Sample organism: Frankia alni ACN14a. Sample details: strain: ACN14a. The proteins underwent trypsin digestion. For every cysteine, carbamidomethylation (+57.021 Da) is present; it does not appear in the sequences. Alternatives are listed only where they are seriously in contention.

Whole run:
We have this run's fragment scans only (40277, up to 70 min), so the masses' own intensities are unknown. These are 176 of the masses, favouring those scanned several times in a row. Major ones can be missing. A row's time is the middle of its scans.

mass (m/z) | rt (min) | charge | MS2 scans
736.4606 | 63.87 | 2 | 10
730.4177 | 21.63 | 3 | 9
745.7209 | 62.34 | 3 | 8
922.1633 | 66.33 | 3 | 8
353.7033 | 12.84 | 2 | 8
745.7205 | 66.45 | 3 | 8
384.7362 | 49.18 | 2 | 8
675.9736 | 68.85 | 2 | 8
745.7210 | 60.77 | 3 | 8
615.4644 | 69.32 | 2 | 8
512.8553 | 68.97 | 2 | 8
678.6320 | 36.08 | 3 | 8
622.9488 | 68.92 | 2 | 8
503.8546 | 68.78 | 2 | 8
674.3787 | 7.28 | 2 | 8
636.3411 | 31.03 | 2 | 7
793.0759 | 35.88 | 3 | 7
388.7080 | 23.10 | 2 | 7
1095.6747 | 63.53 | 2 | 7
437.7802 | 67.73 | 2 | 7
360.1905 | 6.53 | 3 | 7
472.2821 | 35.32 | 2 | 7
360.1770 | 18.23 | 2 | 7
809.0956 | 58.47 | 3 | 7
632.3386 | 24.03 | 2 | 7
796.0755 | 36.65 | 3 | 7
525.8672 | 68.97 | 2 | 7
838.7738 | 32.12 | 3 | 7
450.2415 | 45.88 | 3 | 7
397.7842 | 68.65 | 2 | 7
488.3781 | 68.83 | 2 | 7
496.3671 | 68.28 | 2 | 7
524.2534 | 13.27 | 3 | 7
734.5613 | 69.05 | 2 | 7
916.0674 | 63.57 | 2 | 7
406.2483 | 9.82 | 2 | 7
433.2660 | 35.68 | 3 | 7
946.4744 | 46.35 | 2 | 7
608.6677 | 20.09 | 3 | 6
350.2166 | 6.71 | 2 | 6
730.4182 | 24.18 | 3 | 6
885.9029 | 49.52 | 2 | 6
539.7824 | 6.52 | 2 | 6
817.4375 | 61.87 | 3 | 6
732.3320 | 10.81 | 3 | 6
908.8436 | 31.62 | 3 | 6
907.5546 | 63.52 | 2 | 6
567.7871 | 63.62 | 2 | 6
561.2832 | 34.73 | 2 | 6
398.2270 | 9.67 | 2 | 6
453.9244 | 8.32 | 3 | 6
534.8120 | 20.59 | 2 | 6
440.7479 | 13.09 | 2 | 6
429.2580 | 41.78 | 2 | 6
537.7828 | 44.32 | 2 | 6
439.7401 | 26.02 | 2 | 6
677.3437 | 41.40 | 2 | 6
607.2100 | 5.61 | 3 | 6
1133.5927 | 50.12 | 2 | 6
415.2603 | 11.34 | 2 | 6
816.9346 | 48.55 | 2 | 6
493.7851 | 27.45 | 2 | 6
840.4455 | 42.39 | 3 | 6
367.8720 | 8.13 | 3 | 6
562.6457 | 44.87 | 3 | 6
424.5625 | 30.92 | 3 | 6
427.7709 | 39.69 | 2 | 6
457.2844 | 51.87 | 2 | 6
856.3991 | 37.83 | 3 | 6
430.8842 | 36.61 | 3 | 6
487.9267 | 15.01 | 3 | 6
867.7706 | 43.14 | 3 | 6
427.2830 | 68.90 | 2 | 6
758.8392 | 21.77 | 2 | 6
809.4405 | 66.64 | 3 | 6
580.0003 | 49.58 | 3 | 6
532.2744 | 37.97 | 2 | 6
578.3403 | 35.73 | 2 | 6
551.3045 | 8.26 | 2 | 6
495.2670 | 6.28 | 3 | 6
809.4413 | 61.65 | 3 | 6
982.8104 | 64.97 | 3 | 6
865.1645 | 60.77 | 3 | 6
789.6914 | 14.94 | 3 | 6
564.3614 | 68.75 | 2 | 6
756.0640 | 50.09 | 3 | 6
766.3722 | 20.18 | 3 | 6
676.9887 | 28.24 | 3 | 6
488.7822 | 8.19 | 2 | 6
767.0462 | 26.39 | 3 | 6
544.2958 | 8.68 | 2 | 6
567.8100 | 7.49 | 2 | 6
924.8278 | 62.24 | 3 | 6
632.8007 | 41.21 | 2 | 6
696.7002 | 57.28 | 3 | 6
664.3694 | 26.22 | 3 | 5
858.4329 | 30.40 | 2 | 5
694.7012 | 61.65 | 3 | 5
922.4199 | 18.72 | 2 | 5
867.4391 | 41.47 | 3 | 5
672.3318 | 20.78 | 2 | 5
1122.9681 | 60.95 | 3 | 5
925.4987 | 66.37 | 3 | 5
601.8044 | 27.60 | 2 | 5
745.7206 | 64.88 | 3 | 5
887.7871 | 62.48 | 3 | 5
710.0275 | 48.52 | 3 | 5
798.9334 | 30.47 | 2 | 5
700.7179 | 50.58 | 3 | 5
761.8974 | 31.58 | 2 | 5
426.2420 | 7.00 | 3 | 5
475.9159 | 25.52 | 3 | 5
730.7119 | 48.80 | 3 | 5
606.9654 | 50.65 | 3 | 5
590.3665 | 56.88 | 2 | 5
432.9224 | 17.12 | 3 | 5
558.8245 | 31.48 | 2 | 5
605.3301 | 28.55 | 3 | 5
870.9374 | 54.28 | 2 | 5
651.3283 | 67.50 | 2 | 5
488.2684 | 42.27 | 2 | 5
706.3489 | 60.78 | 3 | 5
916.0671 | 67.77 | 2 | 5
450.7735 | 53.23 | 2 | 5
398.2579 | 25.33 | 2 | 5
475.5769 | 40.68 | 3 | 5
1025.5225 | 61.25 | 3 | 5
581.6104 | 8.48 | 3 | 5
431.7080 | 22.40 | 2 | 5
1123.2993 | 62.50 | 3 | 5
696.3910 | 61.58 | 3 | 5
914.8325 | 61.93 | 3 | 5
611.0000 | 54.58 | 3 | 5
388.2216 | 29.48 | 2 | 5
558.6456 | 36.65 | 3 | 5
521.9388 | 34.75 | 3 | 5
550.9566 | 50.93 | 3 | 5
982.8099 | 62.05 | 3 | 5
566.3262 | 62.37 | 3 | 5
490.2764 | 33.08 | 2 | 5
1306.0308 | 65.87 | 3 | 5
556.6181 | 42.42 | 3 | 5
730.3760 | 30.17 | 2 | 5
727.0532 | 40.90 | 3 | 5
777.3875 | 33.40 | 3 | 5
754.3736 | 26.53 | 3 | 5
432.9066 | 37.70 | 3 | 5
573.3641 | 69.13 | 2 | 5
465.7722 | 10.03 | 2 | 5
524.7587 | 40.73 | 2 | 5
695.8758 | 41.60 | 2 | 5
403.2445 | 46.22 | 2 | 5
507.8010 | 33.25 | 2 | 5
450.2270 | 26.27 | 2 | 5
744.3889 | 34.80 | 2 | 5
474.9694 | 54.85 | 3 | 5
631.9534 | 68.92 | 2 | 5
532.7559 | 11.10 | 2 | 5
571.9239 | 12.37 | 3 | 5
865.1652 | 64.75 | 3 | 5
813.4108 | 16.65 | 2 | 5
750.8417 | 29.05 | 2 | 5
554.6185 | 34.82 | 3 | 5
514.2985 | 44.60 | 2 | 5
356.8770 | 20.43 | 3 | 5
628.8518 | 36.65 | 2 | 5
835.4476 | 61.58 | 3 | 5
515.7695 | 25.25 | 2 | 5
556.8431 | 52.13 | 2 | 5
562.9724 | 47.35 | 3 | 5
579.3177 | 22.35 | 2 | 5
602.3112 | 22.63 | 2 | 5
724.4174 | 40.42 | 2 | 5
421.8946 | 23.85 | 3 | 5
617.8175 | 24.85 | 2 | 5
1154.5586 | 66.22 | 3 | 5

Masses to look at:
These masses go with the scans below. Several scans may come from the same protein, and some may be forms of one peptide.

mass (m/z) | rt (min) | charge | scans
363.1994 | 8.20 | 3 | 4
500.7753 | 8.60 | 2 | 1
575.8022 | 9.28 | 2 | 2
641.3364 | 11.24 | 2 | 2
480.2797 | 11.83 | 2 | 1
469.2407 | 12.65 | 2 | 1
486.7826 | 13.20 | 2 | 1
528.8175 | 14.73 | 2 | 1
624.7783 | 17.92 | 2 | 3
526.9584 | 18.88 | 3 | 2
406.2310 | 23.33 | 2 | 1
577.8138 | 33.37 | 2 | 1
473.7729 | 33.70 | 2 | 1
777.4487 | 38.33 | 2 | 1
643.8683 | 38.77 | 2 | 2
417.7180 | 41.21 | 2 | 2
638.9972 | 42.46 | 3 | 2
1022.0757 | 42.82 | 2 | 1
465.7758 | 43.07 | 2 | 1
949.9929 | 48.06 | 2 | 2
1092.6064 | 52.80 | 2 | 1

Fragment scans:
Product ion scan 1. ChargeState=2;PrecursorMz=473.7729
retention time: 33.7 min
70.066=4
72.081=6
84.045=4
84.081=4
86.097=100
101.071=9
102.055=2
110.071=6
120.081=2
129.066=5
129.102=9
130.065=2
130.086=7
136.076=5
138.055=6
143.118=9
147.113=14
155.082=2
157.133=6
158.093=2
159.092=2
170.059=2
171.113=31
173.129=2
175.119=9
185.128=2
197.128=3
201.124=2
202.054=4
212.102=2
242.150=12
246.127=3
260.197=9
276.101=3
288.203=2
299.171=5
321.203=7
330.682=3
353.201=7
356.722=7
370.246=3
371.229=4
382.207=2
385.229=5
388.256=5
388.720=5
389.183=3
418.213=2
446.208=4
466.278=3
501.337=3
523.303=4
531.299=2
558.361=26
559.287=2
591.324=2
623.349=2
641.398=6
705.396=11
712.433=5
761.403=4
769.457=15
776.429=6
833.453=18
Potential peptides:
* LGAM[Oxidation]GLQLK | confident, 99%
Protein: DNA-directed RNA polymerase subunit alpha (rpoA, Q0RRP3)
Peak assignments:
* 86.097 = immonium L/I
* 171.113 = b2
* 558.361 = y5
* 833.453 = y8
* 769.457 = y8-CH4SO
* 147.113 = y1
* 242.150 = b3
* 705.396 = y6
* 101.071 = immonium Q
* 129.102 = y1-H2O
* 260.197 = y2
* 143.118 = a2
* 353.201 = y6^2
* 130.086 = y1-NH3
* 356.722 = y7-CH4SO^2
* 321.203 = y6-CH4SO^2
* 776.429 = y7
* 641.398 = y6-CH4SO
* 388.256 = y3
* 712.433 = y7-CH4SO
* 388.720 = y7^2
* 299.171 = int(GLQ)
* 129.066 = int(GA)
* 84.045 = immonium Q-NH3
* 84.081 = immonium K-NH3
* 446.208 = b5
* 371.229 = y3-NH3
* 370.246 = y3-H2O
* 276.101 = int(GAM[Oxidation])
* 501.337 = y4
* 389.183 = b4
* 418.213 = a5
* 623.349 = b7-CH4SO
* 531.299 = a6
* 382.207 = b5-CH4SO
* 559.287 = b6

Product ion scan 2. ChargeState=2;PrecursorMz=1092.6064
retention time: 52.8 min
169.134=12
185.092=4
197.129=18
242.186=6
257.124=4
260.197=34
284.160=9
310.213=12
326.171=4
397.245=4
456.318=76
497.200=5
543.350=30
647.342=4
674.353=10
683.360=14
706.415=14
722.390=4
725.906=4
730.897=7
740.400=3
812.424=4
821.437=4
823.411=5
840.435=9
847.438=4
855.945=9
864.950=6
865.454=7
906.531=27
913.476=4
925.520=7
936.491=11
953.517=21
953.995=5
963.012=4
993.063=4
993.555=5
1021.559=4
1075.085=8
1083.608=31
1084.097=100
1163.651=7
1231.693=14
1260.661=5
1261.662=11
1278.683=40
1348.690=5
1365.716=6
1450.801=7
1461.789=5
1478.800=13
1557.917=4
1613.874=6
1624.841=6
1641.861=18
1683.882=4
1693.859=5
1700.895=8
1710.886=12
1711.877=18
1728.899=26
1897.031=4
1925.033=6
Potential peptides:
* QAGQEIGRIPIDSIYSPVLK | confident, 99%
Protein: DNA-directed RNA polymerase subunit alpha (rpoA, Q0RRP3)
Peak assignments:
* 1084.097 = prec-NH3^2
* 456.318 = y4
* 1278.683 = b12
* 260.197 = y2
* 1083.608 = prec-H2O^2
* 543.350 = y5
* 906.531 = y8
* 1728.899 = b16
* 953.517 = b9
* 1711.877 = b16-NH3
* 1641.861 = b15
* 197.129 = int(PV)
* 683.360 = b13^2
* 1231.693 = y11
* 706.415 = y6
* 1478.800 = b14
* 310.213 = int(PVL)
* 1710.886 = b16-H2O
* 169.134 = int(PV-CO)
* 1261.662 = b12-NH3
* 936.491 = b9-NH3
* 674.353 = b13-H2O^2
* 284.160 = int(SPV)
* 840.435 = b8
* 855.945 = b16-H2O^2
* 1700.895 = a16
* 925.520 = a9
* 1450.801 = a14
* 1163.651 = b11
* 865.454 = b16^2 isotope
* 730.897 = b14-H2O^2
* 242.186 = y2-H2O
* 1365.716 = b13
* 1624.841 = b15-NH3
* 1925.033 = b18
* 1613.874 = a15
* 864.950 = b16^2
* 1461.789 = b14-NH3
* 497.200 = b5-NH3
* 823.411 = b8-NH3
* 1348.690 = b13-NH3
* 1260.661 = b12-H2O
* 1897.031 = a18
* 326.171 = int(PID)
* 397.245 = int(SPVL)
* 821.437 = b15^2
* 1021.559 = y9
* 913.476 = b17^2
* 993.063 = y18^2
* 812.424 = b15-H2O^2
* 1557.917 = y14
* 963.012 = b18^2
* 185.092 = int(SP)
* 257.124 = b3

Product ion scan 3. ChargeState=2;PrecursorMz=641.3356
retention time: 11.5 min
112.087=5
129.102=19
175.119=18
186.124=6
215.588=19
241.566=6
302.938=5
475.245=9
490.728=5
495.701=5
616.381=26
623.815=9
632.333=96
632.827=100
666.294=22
Potential peptides: no reliable match

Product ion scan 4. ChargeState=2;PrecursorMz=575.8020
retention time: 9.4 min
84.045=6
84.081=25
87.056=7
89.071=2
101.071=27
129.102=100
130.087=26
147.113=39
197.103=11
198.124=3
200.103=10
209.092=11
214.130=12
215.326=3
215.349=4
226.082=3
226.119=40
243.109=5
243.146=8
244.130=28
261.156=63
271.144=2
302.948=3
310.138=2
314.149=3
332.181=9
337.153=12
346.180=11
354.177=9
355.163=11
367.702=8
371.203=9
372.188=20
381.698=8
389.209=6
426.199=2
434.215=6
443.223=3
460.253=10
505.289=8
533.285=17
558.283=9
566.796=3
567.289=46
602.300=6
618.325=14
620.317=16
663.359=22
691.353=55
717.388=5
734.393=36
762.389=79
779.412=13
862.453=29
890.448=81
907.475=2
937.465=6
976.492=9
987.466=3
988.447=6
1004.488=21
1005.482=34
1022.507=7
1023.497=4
Potential peptides:
* GRGYVSAAQNK | confident, 99%
Protein: DNA-directed RNA polymerase subunit alpha (rpoA, Q0RRP3)
Peak assignments:
* 129.102 = y1-H2O
* 890.448 = b9
* 762.389 = b8
* 261.156 = y2
* 691.353 = b7
* 567.289 = prec-NH3^2
* 147.113 = y1
* 734.393 = a8
* 862.453 = y8-H2O
* 244.130 = y2-NH3
* 101.071 = immonium Q
* 130.087 = y1-NH3
* 84.081 = immonium K-NH3
* 663.359 = a7
* 1004.488 = b10
* 372.188 = y3-NH3
* 533.285 = b5
* 620.317 = b6
* 618.325 = y6
* 214.130 = b2
* 197.103 = b2-NH3
* 346.180 = b7^2
* 460.253 = y4
* 200.103 = int(AQ)
* 371.203 = y3-H2O
* 976.492 = a10
* 381.698 = b8^2
* 505.289 = a5
* 243.146 = y2-H2O
* 87.056 = immonium N
* 84.045 = immonium Q-NH3
* 434.215 = b4
* 389.209 = y3
* 937.465 = y9
* 602.300 = b6-H2O
* 717.388 = y7
* 243.109 = int(QN)
* 443.223 = y4-NH3
* 566.796 = prec-H2O^2
* 987.466 = b10-NH3

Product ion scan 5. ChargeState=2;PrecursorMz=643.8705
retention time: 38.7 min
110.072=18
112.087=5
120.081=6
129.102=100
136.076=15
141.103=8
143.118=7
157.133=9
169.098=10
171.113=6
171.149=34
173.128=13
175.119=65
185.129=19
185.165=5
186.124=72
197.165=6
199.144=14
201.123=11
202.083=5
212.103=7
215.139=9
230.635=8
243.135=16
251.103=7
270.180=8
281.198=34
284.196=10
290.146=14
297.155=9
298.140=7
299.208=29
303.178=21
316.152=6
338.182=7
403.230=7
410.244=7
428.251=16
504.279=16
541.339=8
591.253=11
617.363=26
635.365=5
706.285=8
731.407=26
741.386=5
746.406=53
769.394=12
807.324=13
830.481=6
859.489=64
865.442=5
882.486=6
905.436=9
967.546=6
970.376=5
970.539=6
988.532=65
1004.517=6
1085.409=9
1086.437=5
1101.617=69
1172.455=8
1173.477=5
Potential peptides:
* GKLEIELTVER | confident, 99%
Protein: DNA-directed RNA polymerase subunit alpha (rpoA, Q0RRP3)
Peak assignments:
* 186.124 = b2
* 1101.617 = y9
* 988.532 = y8
* 175.119 = y1
* 859.489 = y7
* 746.406 = y6
* 281.198 = b3-H2O
* 299.208 = b3
* 617.363 = y5
* 428.251 = b4
* 504.279 = y4
* 243.135 = int(LE)
* 173.128 = int(TV-CO)
* 201.123 = int(TV)
* 169.098 = b2-NH3
* 215.139 = int(LT)
* 541.339 = b5
* 410.244 = b4-H2O
* 403.230 = y3
* 112.087 = immonium R-NH3

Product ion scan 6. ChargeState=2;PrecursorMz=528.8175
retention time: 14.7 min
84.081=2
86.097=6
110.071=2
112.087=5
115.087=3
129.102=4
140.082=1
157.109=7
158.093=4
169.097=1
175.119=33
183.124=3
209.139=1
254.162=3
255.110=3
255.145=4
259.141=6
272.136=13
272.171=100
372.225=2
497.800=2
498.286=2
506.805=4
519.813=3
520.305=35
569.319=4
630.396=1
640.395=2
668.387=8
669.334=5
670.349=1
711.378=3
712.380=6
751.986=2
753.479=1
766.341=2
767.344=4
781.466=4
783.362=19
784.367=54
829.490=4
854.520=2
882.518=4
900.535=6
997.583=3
Potential peptides:
* RAAQAAVLTR | confident, 99%
Protein: Inositol-1-monophosphatase (suhB, Q0RP12)
Peak assignments:
* 520.305 = prec-NH3^2
* 175.119 = y1
* 668.387 = b7
* 157.109 = y1-H2O
* 259.141 = y2-NH3
* 900.535 = y9
* 86.097 = immonium L/I
* 112.087 = immonium R-NH3
* 781.466 = b8
* 158.093 = y1-NH3
* 569.319 = b6
* 882.518 = b9
* 829.490 = y8
* 519.813 = prec-H2O^2
* 372.225 = y3-NH3
* 498.286 = b5
* 854.520 = a9
* 640.395 = a7
* 630.396 = y6
* 753.479 = a8

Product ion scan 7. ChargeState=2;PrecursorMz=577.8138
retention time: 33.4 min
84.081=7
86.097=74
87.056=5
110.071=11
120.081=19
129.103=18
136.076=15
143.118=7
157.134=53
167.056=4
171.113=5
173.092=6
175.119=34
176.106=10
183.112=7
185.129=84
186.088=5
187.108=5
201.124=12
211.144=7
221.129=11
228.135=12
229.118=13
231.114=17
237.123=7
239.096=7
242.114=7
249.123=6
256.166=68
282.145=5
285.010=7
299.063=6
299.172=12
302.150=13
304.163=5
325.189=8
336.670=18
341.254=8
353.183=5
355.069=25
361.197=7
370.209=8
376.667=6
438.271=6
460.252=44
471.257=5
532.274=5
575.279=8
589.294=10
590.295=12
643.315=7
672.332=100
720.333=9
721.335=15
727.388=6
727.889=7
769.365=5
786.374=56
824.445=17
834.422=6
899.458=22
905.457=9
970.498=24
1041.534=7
Potential peptides:
* LAALNPDGVER | confident, 99%
Protein: Transcriptional regulator (GntR-family) (FRAAL4876, Q0RG72)
Peak assignments:
* 672.332 = y6
* 185.129 = b2
* 86.097 = immonium L/I
* 256.166 = b3
* 786.374 = y7
* 157.134 = a2
* 460.252 = y4
* 175.119 = y1
* 970.498 = y9
* 899.458 = y8
* 336.670 = y6^2
* 229.118 = int(VE)
* 299.172 = int(ALN)
* 228.135 = int(LN)
* 201.124 = int(VE-CO)
* 370.209 = int(AALN)
* 575.279 = y5
* 325.189 = int(LNP)
* 1041.534 = y10
* 304.163 = y2
* 87.056 = immonium N

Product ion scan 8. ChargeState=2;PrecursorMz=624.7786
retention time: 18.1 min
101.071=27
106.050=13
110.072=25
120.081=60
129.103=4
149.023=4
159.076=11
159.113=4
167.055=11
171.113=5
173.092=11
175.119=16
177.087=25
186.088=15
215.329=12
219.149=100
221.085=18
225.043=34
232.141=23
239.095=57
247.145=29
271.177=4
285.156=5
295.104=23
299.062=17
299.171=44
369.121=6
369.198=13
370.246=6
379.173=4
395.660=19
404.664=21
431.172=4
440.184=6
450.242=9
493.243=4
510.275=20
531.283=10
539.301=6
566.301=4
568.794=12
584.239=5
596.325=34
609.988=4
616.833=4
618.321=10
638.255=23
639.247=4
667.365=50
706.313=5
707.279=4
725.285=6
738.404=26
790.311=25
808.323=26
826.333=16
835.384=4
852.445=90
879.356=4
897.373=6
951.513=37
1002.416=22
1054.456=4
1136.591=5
Potential peptides:
* VFPGHSSGDSTAS | possible, 40%
Protein: Ferredoxin--NADP reductase (FRAAL1022, Q0RRX8), if the peptide is right
Peak assignments:
* 219.149 = a2
* 120.081 = immonium F
* 247.145 = b2
* 177.087 = y2
* 110.072 = immonium H
* 1002.416 = y11
* 106.050 = y1
* 159.076 = y2-H2O
* 1054.456 = b11-H2O
* 379.173 = int(PGHS)
Probably co-isolated: IGQVNAAGGIHGR [z=2] - b2 171.113, y1 175.119, y2 232.141, b3 299.171, y3 369.198, y5 539.301, y6 596.325, y7 667.365, y8 738.404, y9 852.445, y10 951.513, y12 1136.591

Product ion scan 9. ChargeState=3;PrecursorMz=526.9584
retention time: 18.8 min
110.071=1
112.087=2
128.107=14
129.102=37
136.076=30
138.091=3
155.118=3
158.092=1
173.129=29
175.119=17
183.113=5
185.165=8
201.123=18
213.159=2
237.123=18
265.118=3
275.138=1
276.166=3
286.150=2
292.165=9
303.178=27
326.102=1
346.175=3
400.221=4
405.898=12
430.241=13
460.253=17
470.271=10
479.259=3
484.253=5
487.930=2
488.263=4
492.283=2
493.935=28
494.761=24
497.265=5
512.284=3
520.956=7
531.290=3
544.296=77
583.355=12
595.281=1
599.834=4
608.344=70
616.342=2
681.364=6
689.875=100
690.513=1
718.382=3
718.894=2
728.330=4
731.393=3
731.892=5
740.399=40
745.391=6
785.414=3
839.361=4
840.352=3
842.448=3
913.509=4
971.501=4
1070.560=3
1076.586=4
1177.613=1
Potential peptides:
* VTYKVEATRVEQR | confident, 99%
Protein: DNA-directed RNA polymerase subunit alpha (rpoA, Q0RRP3)
Peak assignments:
* 689.875 = y11^2
* 544.296 = y9^2
* 608.344 = y10^2
* 740.399 = y12^2
* 136.076 = immonium Y
* 173.129 = a2
* 493.935 = y12^3
* 303.178 = y2
* 494.761 = y8^2
* 237.123 = int(TY-CO)
* 201.123 = b2
* 175.119 = y1
* 460.253 = y11^3
* 430.241 = y7^2
* 405.898 = y10^3
* 292.165 = int(YK)
* 520.956 = prec-H2O^3
* 681.364 = y11-NH3^2
* 183.113 = b2-H2O
* 731.892 = y12-NH3^2
* 599.834 = y10-NH3^2
* 346.175 = b3-H2O
* 731.393 = y12-H2O^2
* 842.448 = y7-NH3
* 265.118 = int(TY)
* 1070.560 = y9-NH3
* 531.290 = y4
* 492.283 = b4
* 112.087 = immonium R-NH3
* 286.150 = y2-NH3
* 158.092 = y1-NH3

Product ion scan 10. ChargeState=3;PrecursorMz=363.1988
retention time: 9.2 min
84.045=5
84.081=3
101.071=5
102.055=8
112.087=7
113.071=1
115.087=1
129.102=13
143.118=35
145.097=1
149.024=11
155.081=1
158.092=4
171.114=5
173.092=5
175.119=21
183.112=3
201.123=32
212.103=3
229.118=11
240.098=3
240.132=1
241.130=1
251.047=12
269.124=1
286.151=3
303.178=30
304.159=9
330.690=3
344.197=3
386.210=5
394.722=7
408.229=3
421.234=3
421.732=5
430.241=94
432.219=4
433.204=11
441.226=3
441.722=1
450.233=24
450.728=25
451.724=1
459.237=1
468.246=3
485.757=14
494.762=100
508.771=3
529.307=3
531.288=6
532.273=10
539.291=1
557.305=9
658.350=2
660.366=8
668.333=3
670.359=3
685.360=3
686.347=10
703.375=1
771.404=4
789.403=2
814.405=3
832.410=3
Compared with scan 9, this peptide measures about 491.28 Da lighter. Recurring here: scan 9's y1, y2, y4, y7^2 and y8^2.
Potential peptides:
* VEATRVEQR | confident, 99%
Protein: DNA-directed RNA polymerase subunit alpha (rpoA, Q0RRP3)
Peak assignments:
* 494.762 = y8^2
* 430.241 = y7^2
* 201.123 = a2
* 303.178 = y2
* 175.119 = y1
* 485.757 = y8-H2O^2
* 229.118 = b2
* 557.305 = b5
* 102.055 = immonium E
* 394.722 = y6^2
* 112.087 = immonium R-NH3
* 531.288 = y4
* 386.210 = y6-NH3^2
* 173.092 = int(AT)
* 421.732 = y7-NH3^2
* 84.045 = immonium E-H2O
* 101.071 = immonium Q
* 432.219 = y3
* 771.404 = y6-NH3
* 158.092 = y1-NH3
* 421.234 = y7-H2O^2
* 670.359 = y5-NH3
* 286.151 = y2-NH3
* 529.307 = a5
* 344.197 = y5^2
* 539.291 = b5-H2O
* 155.081 = int(AT-H2O)
* 145.097 = int(AT-CO)

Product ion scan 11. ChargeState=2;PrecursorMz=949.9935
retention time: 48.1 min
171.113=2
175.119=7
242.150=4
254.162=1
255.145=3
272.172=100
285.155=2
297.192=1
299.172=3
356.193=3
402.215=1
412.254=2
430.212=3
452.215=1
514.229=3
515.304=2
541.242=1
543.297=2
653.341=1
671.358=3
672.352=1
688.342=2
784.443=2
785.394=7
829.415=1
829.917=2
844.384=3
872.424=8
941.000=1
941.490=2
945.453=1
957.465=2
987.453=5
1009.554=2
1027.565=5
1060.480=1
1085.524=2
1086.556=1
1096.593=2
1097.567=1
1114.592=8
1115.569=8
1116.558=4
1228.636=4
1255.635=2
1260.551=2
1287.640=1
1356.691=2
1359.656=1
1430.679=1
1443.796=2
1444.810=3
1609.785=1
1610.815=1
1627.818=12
Against scan 1, this peptide measures about 952.44 Da heavier. Shared peaks include scan 1's b2 and b3. Moved by the same mass, divided by the ion's charge: that scan's y6^2 to 829.415 (y15^2 here).
Potential peptides:
* LGAMGLQLKDSPPGFDPR | confident, 99%
Protein: DNA-directed RNA polymerase subunit alpha (rpoA, Q0RRP3)
Peak assignments:
* 272.172 = y2
* 1627.818 = b16
* 1114.592 = b11
* 872.424 = y8
* 175.119 = y1
* 785.394 = y7
* 987.453 = y9
* 1027.565 = b10
* 1228.636 = y11
* 242.150 = b3
* 671.358 = b7
* 430.212 = b5
* 255.145 = y2-NH3
* 514.229 = int(PPGFD)
* 299.172 = int(GLQ)
* 543.297 = b6
* 515.304 = a6
* 784.443 = b8
* 1356.691 = y12
* 688.342 = y6
* 171.113 = b2
* 941.490 = prec-NH3^2
* 1096.593 = b11-H2O
* 1009.554 = b10-H2O
* 829.917 = y15^2 isotope
* 412.254 = int(GLQL)
* 402.215 = a5
* 254.162 = y2-H2O
* 1097.567 = b11-NH3
* 829.415 = y15^2
* 653.341 = b7-H2O

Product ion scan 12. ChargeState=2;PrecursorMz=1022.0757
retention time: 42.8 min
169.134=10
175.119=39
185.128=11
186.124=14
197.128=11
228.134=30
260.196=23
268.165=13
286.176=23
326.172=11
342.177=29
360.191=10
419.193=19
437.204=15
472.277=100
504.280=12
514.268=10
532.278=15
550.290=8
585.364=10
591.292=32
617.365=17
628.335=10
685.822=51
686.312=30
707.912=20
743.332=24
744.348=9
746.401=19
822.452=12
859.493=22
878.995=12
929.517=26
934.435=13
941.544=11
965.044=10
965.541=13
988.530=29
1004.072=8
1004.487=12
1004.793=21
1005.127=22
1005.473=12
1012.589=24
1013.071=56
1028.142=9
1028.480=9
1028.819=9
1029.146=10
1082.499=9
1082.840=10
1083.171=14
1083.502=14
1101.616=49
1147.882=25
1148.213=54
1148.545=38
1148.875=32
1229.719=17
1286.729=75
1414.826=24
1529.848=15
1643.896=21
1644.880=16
Potential peptides:
* LATLNDKGKLEIELTVER isolated at M+1 | confident, 99%
Protein: DNA-directed RNA polymerase subunit alpha (rpoA, Q0RRP3)
Peak assignments:
* 1286.729 = y11
* 1013.071 = prec-NH3^2
* 1101.616 = y9
* 175.119 = y1
* 228.134 = int(LN)
* 988.530 = y8
* 929.517 = y16^2
* 1414.826 = y12
* 286.176 = b3
* 859.493 = y7
* 1643.896 = y14
* 707.912 = y12^2
* 746.401 = y6
* 617.365 = y5
* 1229.719 = y10
* 1529.848 = y13
* 186.124 = int(KG)
* 268.165 = b3-H2O
* 965.541 = y17^2 isotope
* 822.452 = y14^2
* 504.280 = y4
* 878.995 = y15^2
* 185.128 = b2
* 941.544 = b9
* 628.335 = b6
* 965.044 = y17^2

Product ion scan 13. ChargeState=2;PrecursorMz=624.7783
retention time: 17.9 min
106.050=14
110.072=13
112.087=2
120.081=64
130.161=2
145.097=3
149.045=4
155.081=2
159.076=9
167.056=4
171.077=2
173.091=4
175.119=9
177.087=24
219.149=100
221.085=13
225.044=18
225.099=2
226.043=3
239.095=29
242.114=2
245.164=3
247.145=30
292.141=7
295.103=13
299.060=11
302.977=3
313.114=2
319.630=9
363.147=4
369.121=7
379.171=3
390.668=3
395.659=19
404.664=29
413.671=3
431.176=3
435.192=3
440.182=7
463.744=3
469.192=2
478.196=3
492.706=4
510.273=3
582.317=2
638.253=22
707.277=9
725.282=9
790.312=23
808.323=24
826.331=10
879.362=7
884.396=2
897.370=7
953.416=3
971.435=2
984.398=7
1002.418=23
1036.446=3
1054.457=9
Potential peptides:
* VFPGHSSGDSTAS | likely, 80%
Protein: Ferredoxin--NADP reductase (FRAAL1022, Q0RRX8), if the peptide is right
Peak assignments:
* 219.149 = a2
* 120.081 = immonium F
* 247.145 = b2
* 177.087 = y2
* 1002.418 = y11
* 106.050 = y1
* 110.072 = immonium H
* 1054.457 = b11-H2O
* 159.076 = y2-H2O
* 292.141 = int(PGH)
* 984.398 = y11-H2O
* 492.706 = y11-H2O^2
* 173.091 = int(TA)
* 145.097 = int(TA-CO)
* 953.416 = b10-H2O
* 971.435 = b10
* 155.081 = int(PG)
* 884.396 = b9
* 225.099 = int(HS)

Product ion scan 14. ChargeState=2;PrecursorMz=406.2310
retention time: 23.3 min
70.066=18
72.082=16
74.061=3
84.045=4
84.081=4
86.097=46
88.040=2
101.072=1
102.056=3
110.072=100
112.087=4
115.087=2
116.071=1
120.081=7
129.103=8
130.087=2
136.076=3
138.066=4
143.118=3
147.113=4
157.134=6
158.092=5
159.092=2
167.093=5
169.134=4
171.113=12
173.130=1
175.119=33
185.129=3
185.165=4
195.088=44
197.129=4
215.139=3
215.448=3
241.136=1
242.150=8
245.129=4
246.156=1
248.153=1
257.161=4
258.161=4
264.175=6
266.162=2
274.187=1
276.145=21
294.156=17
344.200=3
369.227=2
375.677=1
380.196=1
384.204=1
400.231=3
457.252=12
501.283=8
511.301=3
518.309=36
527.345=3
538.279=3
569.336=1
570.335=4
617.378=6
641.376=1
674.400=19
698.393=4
Potential peptides:
* HGVPFVR | confident, 99%
Protein: Uridine phosphorylase (FRAAL4002, Q0RIM4)
Peak assignments:
* 110.072 = immonium H
* 195.088 = b2
* 518.309 = y4
* 175.119 = y1
* 276.145 = b3-H2O
* 674.400 = y6
* 70.066 = immonium P
* 294.156 = b3
* 72.082 = immonium V
* 501.283 = y4-NH3
* 120.081 = immonium F
* 617.378 = y5
* 158.092 = y1-NH3
* 167.093 = a2
* 112.087 = immonium R-NH3
* 245.129 = int(PF)
* 197.129 = int(VP)
* 257.161 = y2-NH3
* 169.134 = int(VP-CO)
* 344.200 = int(VPF)
* 538.279 = b5
* 266.162 = a3
* 274.187 = y2

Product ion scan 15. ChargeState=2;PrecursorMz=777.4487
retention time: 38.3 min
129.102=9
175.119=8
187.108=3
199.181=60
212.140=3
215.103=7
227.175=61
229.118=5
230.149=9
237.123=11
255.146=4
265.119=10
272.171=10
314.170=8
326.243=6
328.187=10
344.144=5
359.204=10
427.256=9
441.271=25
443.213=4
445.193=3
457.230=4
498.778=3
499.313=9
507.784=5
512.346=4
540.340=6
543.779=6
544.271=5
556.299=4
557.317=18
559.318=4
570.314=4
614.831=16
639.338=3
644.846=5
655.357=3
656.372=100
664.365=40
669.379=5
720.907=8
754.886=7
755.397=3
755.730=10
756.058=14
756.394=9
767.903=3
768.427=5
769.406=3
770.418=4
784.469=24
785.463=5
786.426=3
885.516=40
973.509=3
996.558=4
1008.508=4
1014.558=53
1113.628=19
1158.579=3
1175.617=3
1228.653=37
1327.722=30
Potential peptides:
* LIVDVETKPSISPR | confident, 99%
Protein: DNA-directed RNA polymerase subunit alpha (rpoA, Q0RRP3)
Peak assignments:
* 656.372 = y6
* 227.175 = b2
* 199.181 = a2
* 1014.558 = y9
* 664.365 = y12^2
* 885.516 = y8
* 1228.653 = y11
* 1327.722 = y12
* 441.271 = b4
* 784.469 = y7
* 1113.628 = y10
* 557.317 = y10^2
* 614.831 = y11^2
* 328.187 = int(IVD)
* 359.204 = y3
* 272.171 = y2
* 427.256 = int(IVDV)
* 230.149 = int(TK)
* 314.170 = int(VDV)
* 720.907 = y13^2
* 175.119 = y1
* 215.103 = int(VD)
* 326.243 = b3
* 540.340 = b5
* 344.144 = int(DVE)
* 669.379 = b6
* 229.118 = int(VE)
* 507.784 = y9^2
* 255.146 = y2-NH3
* 512.346 = a5
* 443.213 = int(VDVE)
* 559.318 = y5
* 212.140 = int(TK-H2O)
* 187.108 = int(VD-CO)
* 445.193 = int(DVET)
* 498.778 = y9-H2O^2
* 655.357 = y12-H2O^2

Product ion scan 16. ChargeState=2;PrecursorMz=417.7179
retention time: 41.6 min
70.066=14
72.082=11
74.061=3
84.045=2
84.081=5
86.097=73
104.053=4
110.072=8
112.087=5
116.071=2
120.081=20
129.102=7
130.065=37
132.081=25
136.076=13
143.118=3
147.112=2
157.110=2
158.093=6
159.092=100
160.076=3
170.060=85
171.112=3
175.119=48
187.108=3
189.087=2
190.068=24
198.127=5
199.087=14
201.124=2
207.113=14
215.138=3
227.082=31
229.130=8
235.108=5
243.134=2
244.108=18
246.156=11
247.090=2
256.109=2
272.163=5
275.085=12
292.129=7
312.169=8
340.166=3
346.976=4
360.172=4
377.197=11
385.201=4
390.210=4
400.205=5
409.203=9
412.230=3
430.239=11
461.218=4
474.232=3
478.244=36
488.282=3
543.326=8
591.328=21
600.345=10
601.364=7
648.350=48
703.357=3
Potential peptides:
* WGLTMAR | confident, 99%
Protein: Ferredoxin--NADP reductase (FRAAL1022, Q0RRX8)
Peak assignments:
* 159.092 = immonium W
* 86.097 = immonium L/I
* 175.119 = y1
* 648.350 = y6
* 478.244 = y4
* 591.328 = y5
* 244.108 = b2
* 377.197 = y3
* 246.156 = y2
* 409.203 = prec-NH3^2
* 229.130 = y2-NH3
* 158.093 = y1-NH3
* 112.087 = immonium R-NH3
* 461.218 = y4-NH3
* 360.172 = y3-NH3
* 104.053 = immonium M
* 143.118 = int(GL-CO)
* 74.061 = immonium T
* 171.112 = int(GL)
* 215.138 = int(LT)
* 157.110 = y1-H2O

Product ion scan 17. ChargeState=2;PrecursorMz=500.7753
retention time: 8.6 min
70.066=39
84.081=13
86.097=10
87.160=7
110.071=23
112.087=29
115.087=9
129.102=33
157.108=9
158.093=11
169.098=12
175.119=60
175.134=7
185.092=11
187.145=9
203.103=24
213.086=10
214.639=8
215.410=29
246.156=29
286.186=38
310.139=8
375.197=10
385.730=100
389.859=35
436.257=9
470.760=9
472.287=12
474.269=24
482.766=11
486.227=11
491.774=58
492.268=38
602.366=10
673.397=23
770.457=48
Potential peptides:
* ETPAKVEAR | confident, 99%
Protein: Uridine phosphorylase (FRAAL4002, Q0RIM4)
Peak assignments:
* 385.730 = y7^2
* 175.119 = y1
* 491.774 = prec-H2O^2
* 770.457 = y7
* 70.066 = immonium P
* 492.268 = prec-NH3^2
* 112.087 = immonium R-NH3
* 246.156 = y2
* 474.269 = y4
* 203.103 = a2
* 673.397 = y6
* 84.081 = immonium K-NH3
* 169.098 = int(PA)
* 158.093 = y1-NH3
* 602.366 = y5
* 375.197 = y3
* 213.086 = b2-H2O
* 157.108 = y1-H2O
* 436.257 = y8^2
* 310.139 = b3-H2O

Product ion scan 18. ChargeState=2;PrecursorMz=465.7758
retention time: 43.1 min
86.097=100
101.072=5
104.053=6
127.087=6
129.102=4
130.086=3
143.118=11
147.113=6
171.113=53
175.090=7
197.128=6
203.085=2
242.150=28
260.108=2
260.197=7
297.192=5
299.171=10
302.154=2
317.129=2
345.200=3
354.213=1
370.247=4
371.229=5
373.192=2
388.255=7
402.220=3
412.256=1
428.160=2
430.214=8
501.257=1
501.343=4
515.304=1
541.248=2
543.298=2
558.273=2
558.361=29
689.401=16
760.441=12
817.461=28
Relative to scan 1, the neutral mass is about 15.99 Da lighter. Shared peaks include that scan's b2, b3, y1, y2, y3, y4 and y5. Shifted by that mass: scan 1's b4 to 373.192, b5 to 430.214, b6 to 543.298, y6 to 689.401, y7 to 760.441.
Potential peptides:
* LGAMGLQLK | confident, 99%
Protein: DNA-directed RNA polymerase subunit alpha (rpoA, Q0RRP3)
Peak assignments:
* 86.097 = immonium L/I
* 171.113 = b2
* 558.361 = y5
* 817.461 = y8
* 242.150 = b3
* 689.401 = y6
* 760.441 = y7
* 143.118 = a2
* 299.171 = int(GLQ)
* 430.214 = b5
* 175.090 = int(AM-CO)
* 260.197 = y2
* 388.255 = y3
* 104.053 = immonium M
* 147.113 = y1
* 101.072 = immonium Q
* 371.229 = y3-NH3
* 501.343 = y4
* 370.247 = y3-H2O
* 129.102 = y1-H2O
* 402.220 = a5
* 130.086 = y1-NH3
* 203.085 = int(AM)
* 302.154 = int(MGL)
* 317.129 = int(GAMG)
* 260.108 = int(GAM)
* 543.298 = b6
* 373.192 = b4
* 412.256 = int(GLQL)
* 515.304 = a6

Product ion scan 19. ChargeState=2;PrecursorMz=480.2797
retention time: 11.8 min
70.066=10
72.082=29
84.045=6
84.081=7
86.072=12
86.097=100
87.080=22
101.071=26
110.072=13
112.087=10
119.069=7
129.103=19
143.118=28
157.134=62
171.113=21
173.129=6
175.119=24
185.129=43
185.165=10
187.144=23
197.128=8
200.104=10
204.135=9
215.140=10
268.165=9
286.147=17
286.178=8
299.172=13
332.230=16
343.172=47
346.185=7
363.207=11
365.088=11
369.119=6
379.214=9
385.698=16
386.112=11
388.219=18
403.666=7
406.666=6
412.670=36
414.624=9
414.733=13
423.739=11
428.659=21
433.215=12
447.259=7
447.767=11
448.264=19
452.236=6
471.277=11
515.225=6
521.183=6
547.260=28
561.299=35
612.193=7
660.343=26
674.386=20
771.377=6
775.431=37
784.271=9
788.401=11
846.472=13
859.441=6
Potential peptides:
* LATLNDKGK | confident, 99%
Protein: DNA-directed RNA polymerase subunit alpha (rpoA, Q0RRP3)
Peak assignments:
* 86.097 = immonium L/I
* 157.134 = a2
* 185.129 = b2
* 775.431 = y7
* 561.299 = y5
* 674.386 = y6
* 129.103 = y1-H2O
* 388.219 = y7^2
* 332.230 = y3
* 414.733 = y8-H2O^2
* 846.472 = y8
* 471.277 = prec-H2O^2
* 423.739 = y8^2
* 379.214 = y7-H2O^2
* 204.135 = y2
* 268.165 = b3-H2O
* 286.178 = b3
* 447.259 = y4
* 84.081 = immonium K-NH3
Probably co-isolated: VAQLNSGNR [z=2] - b2 171.113, y1 175.119, b3 299.172, y3 346.185, y4 433.215, y5 547.260, y6 660.343, y7 788.401, y8 859.441

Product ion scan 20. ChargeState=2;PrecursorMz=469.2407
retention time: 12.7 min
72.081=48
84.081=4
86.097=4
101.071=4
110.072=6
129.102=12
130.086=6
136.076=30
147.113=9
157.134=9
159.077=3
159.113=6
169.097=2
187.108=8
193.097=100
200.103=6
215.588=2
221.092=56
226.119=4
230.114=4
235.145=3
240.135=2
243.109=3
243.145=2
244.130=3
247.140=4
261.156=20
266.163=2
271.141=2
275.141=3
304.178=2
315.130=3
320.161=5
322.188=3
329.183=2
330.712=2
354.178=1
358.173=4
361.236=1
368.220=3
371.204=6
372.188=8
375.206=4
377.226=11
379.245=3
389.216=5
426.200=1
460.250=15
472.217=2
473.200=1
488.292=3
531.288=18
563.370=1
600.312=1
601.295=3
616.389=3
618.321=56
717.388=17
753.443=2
Relative to scan 4, the neutral mass is about 213.12 Da lighter. The peaks in common include that scan's y1, y2, y3, y4, y6 and y7. Moved by the same mass: scan 4's b4 to 221.092 (b2 here), b5 to 320.161 (b3 here).
Potential peptides:
* GYVSAAQNK | confident, 99%
Protein: DNA-directed RNA polymerase subunit alpha (rpoA, Q0RRP3)
Peak assignments:
* 193.097 = a2
* 618.321 = y6
* 221.092 = b2
* 72.081 = immonium V
* 136.076 = immonium Y
* 261.156 = y2
* 531.288 = y5
* 717.388 = y7
* 460.250 = y4
* 129.102 = y1-H2O
* 147.113 = y1
* 372.188 = y3-NH3
* 187.108 = int(VS)
* 159.113 = int(VS-CO)
* 371.204 = y3-H2O
* 200.103 = int(AQ)
* 130.086 = y1-NH3
* 389.216 = y3
* 320.161 = b3
* 84.081 = immonium K-NH3
* 230.114 = int(SAA)
* 358.173 = int(SAAQ)
* 101.071 = immonium Q
* 159.077 = int(SA)
* 244.130 = y2-NH3
* 601.295 = y6-NH3
* 243.109 = int(QN)
* 271.141 = int(AAQ)
* 243.145 = y2-H2O
* 329.183 = int(VSAA)
* 169.097 = int(VS-H2O)
* 600.312 = y6-H2O
Probably co-isolated: AIHKLPMK [z=2] - b3 322.188, y3 375.206, y4 488.292, b5 563.370, y5 616.389, y6 753.443

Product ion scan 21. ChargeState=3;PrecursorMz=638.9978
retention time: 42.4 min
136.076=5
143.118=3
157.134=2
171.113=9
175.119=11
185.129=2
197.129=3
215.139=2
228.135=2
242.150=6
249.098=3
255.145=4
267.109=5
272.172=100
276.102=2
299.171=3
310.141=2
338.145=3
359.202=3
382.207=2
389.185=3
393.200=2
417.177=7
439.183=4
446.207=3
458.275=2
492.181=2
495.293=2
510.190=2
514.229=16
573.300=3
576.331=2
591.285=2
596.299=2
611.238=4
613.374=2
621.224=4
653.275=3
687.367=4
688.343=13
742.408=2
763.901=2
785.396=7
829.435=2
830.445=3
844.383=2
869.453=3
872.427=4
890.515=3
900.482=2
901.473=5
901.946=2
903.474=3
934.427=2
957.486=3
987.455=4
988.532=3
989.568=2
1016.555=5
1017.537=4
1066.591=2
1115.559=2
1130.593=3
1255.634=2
Relative to scan 11, this peptide measures about 16.00 Da heavier. The peaks in common include scan 11's b2, b3, y1, y2, y6, y7, y8 and y9. Moved by the same mass: that scan's b5 to 446.207, b11 to 1130.593.
Potential peptides:
* LGAM[Oxidation]GLQLKDSPPGFDPR | confident, 99%
Protein: DNA-directed RNA polymerase subunit alpha (rpoA, Q0RRP3)
Peak assignments:
* 272.172 = y2
* 514.229 = int(PPGFD)
* 688.343 = y6
* 175.119 = y1
* 171.113 = b2
* 785.396 = y7
* 417.177 = int(PGFD)
* 242.150 = b3
* 987.455 = y9
* 872.427 = y8
* 255.145 = y2-NH3
* 446.207 = b5
* 299.171 = int(GLQ)
* 389.185 = b4
* 1130.593 = b11
* 143.118 = a2
* 495.293 = b6-CH4SO
* 763.901 = y14^2
* 276.102 = int(GAM[Oxidation])
* 1066.591 = b11-CH4SO
* 591.285 = y5
* 393.200 = y7^2
* 382.207 = b5-CH4SO
* 1115.559 = y10

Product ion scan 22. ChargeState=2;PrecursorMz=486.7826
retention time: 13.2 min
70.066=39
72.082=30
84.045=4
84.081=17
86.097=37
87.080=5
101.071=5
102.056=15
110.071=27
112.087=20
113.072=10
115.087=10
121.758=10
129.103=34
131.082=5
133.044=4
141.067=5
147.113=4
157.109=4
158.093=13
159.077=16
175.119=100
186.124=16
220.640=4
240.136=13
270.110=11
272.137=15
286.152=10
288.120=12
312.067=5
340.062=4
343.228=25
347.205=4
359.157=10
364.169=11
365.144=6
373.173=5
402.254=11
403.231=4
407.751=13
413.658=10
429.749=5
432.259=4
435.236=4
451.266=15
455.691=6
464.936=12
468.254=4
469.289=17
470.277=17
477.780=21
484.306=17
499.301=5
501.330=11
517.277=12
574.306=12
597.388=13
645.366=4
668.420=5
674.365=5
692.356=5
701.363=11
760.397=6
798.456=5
Potential peptides:
* ASEALVARR | confident, 99%
Protein: Inositol-1-monophosphatase (suhB, Q0RP12)
Peak assignments:
* 175.119 = y1
* 86.097 = immonium L/I
* 72.082 = immonium V
* 343.228 = y6^2
* 477.780 = prec-H2O^2
* 112.087 = immonium R-NH3
* 484.306 = y4-NH3
* 159.077 = b2
* 451.266 = y8^2
* 102.056 = immonium E
* 158.093 = y1-NH3
* 597.388 = y5-NH3
* 407.751 = y7^2
* 288.120 = b3
* 270.110 = b3-H2O
* 501.330 = y4
* 402.254 = y3
* 359.157 = b4
* 798.456 = b8
* 668.420 = y6-NH3
* 131.082 = a2
* 141.067 = b2-H2O
* 157.109 = y1-H2O
* 84.045 = immonium E-H2O

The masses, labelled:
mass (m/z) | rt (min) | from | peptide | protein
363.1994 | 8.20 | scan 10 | VEATRVEQR | rpoA
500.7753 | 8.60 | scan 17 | ETPAKVEAR | Uridine phosphorylase (Q0RIM4)
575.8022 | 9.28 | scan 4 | GRGYVSAAQNK | rpoA
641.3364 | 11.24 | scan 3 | unassigned | -
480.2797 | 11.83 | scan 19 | LATLNDKGK | rpoA
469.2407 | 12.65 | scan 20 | GYVSAAQNK | rpoA
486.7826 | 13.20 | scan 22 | ASEALVARR | suhB
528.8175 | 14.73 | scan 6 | RAAQAAVLTR | suhB
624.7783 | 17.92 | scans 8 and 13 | VFPGHSSGDSTAS (uncertain) | FRAAL1022, if the peptide is right
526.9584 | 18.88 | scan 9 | VTYKVEATRVEQR | rpoA
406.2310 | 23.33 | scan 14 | HGVPFVR | Uridine phosphorylase (Q0RIM4)
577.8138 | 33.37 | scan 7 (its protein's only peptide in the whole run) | LAALNPDGVER | Transcriptional regulator (GntR-family) (Q0RG72) (rests on one peptide)
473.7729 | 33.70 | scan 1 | LGAM[Oxidation]GLQLK | rpoA
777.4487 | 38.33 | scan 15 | LIVDVETKPSISPR | rpoA
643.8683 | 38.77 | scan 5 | GKLEIELTVER | rpoA
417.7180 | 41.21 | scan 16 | WGLTMAR | FRAAL1022
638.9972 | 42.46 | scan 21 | LGAM[Oxidation]GLQLKDSPPGFDPR | rpoA
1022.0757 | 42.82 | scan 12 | LATLNDKGKLEIELTVER isolated at M+1 | rpoA
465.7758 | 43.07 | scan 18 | LGAMGLQLK | rpoA
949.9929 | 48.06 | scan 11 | LGAMGLQLKDSPPGFDPR | rpoA
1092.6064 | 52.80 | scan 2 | QAGQEIGRIPIDSIYSPVLK | rpoA

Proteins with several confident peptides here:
- Scans 1, 2, 4, 5, 9, 10, 11, 12, 15, 18, 19, 20 and 21: 11 peptides of DNA-directed RNA polymerase subunit alpha (rpoA, Q0RRP3). These scans cover residues 125-186, 192-205 and 301-318 of its 349 residues.
- Scans 6 and 22: 2 peptides of Inositol-1-monophosphatase (suhB, Q0RP12). These scans cover residues 52-60 and 169-178 of its 268 residues.
- Scans 14 and 17: 2 peptides of Uridine phosphorylase (FRAAL4002, Q0RIM4). These scans cover residues 149-155 and 167-175 of its 249 residues.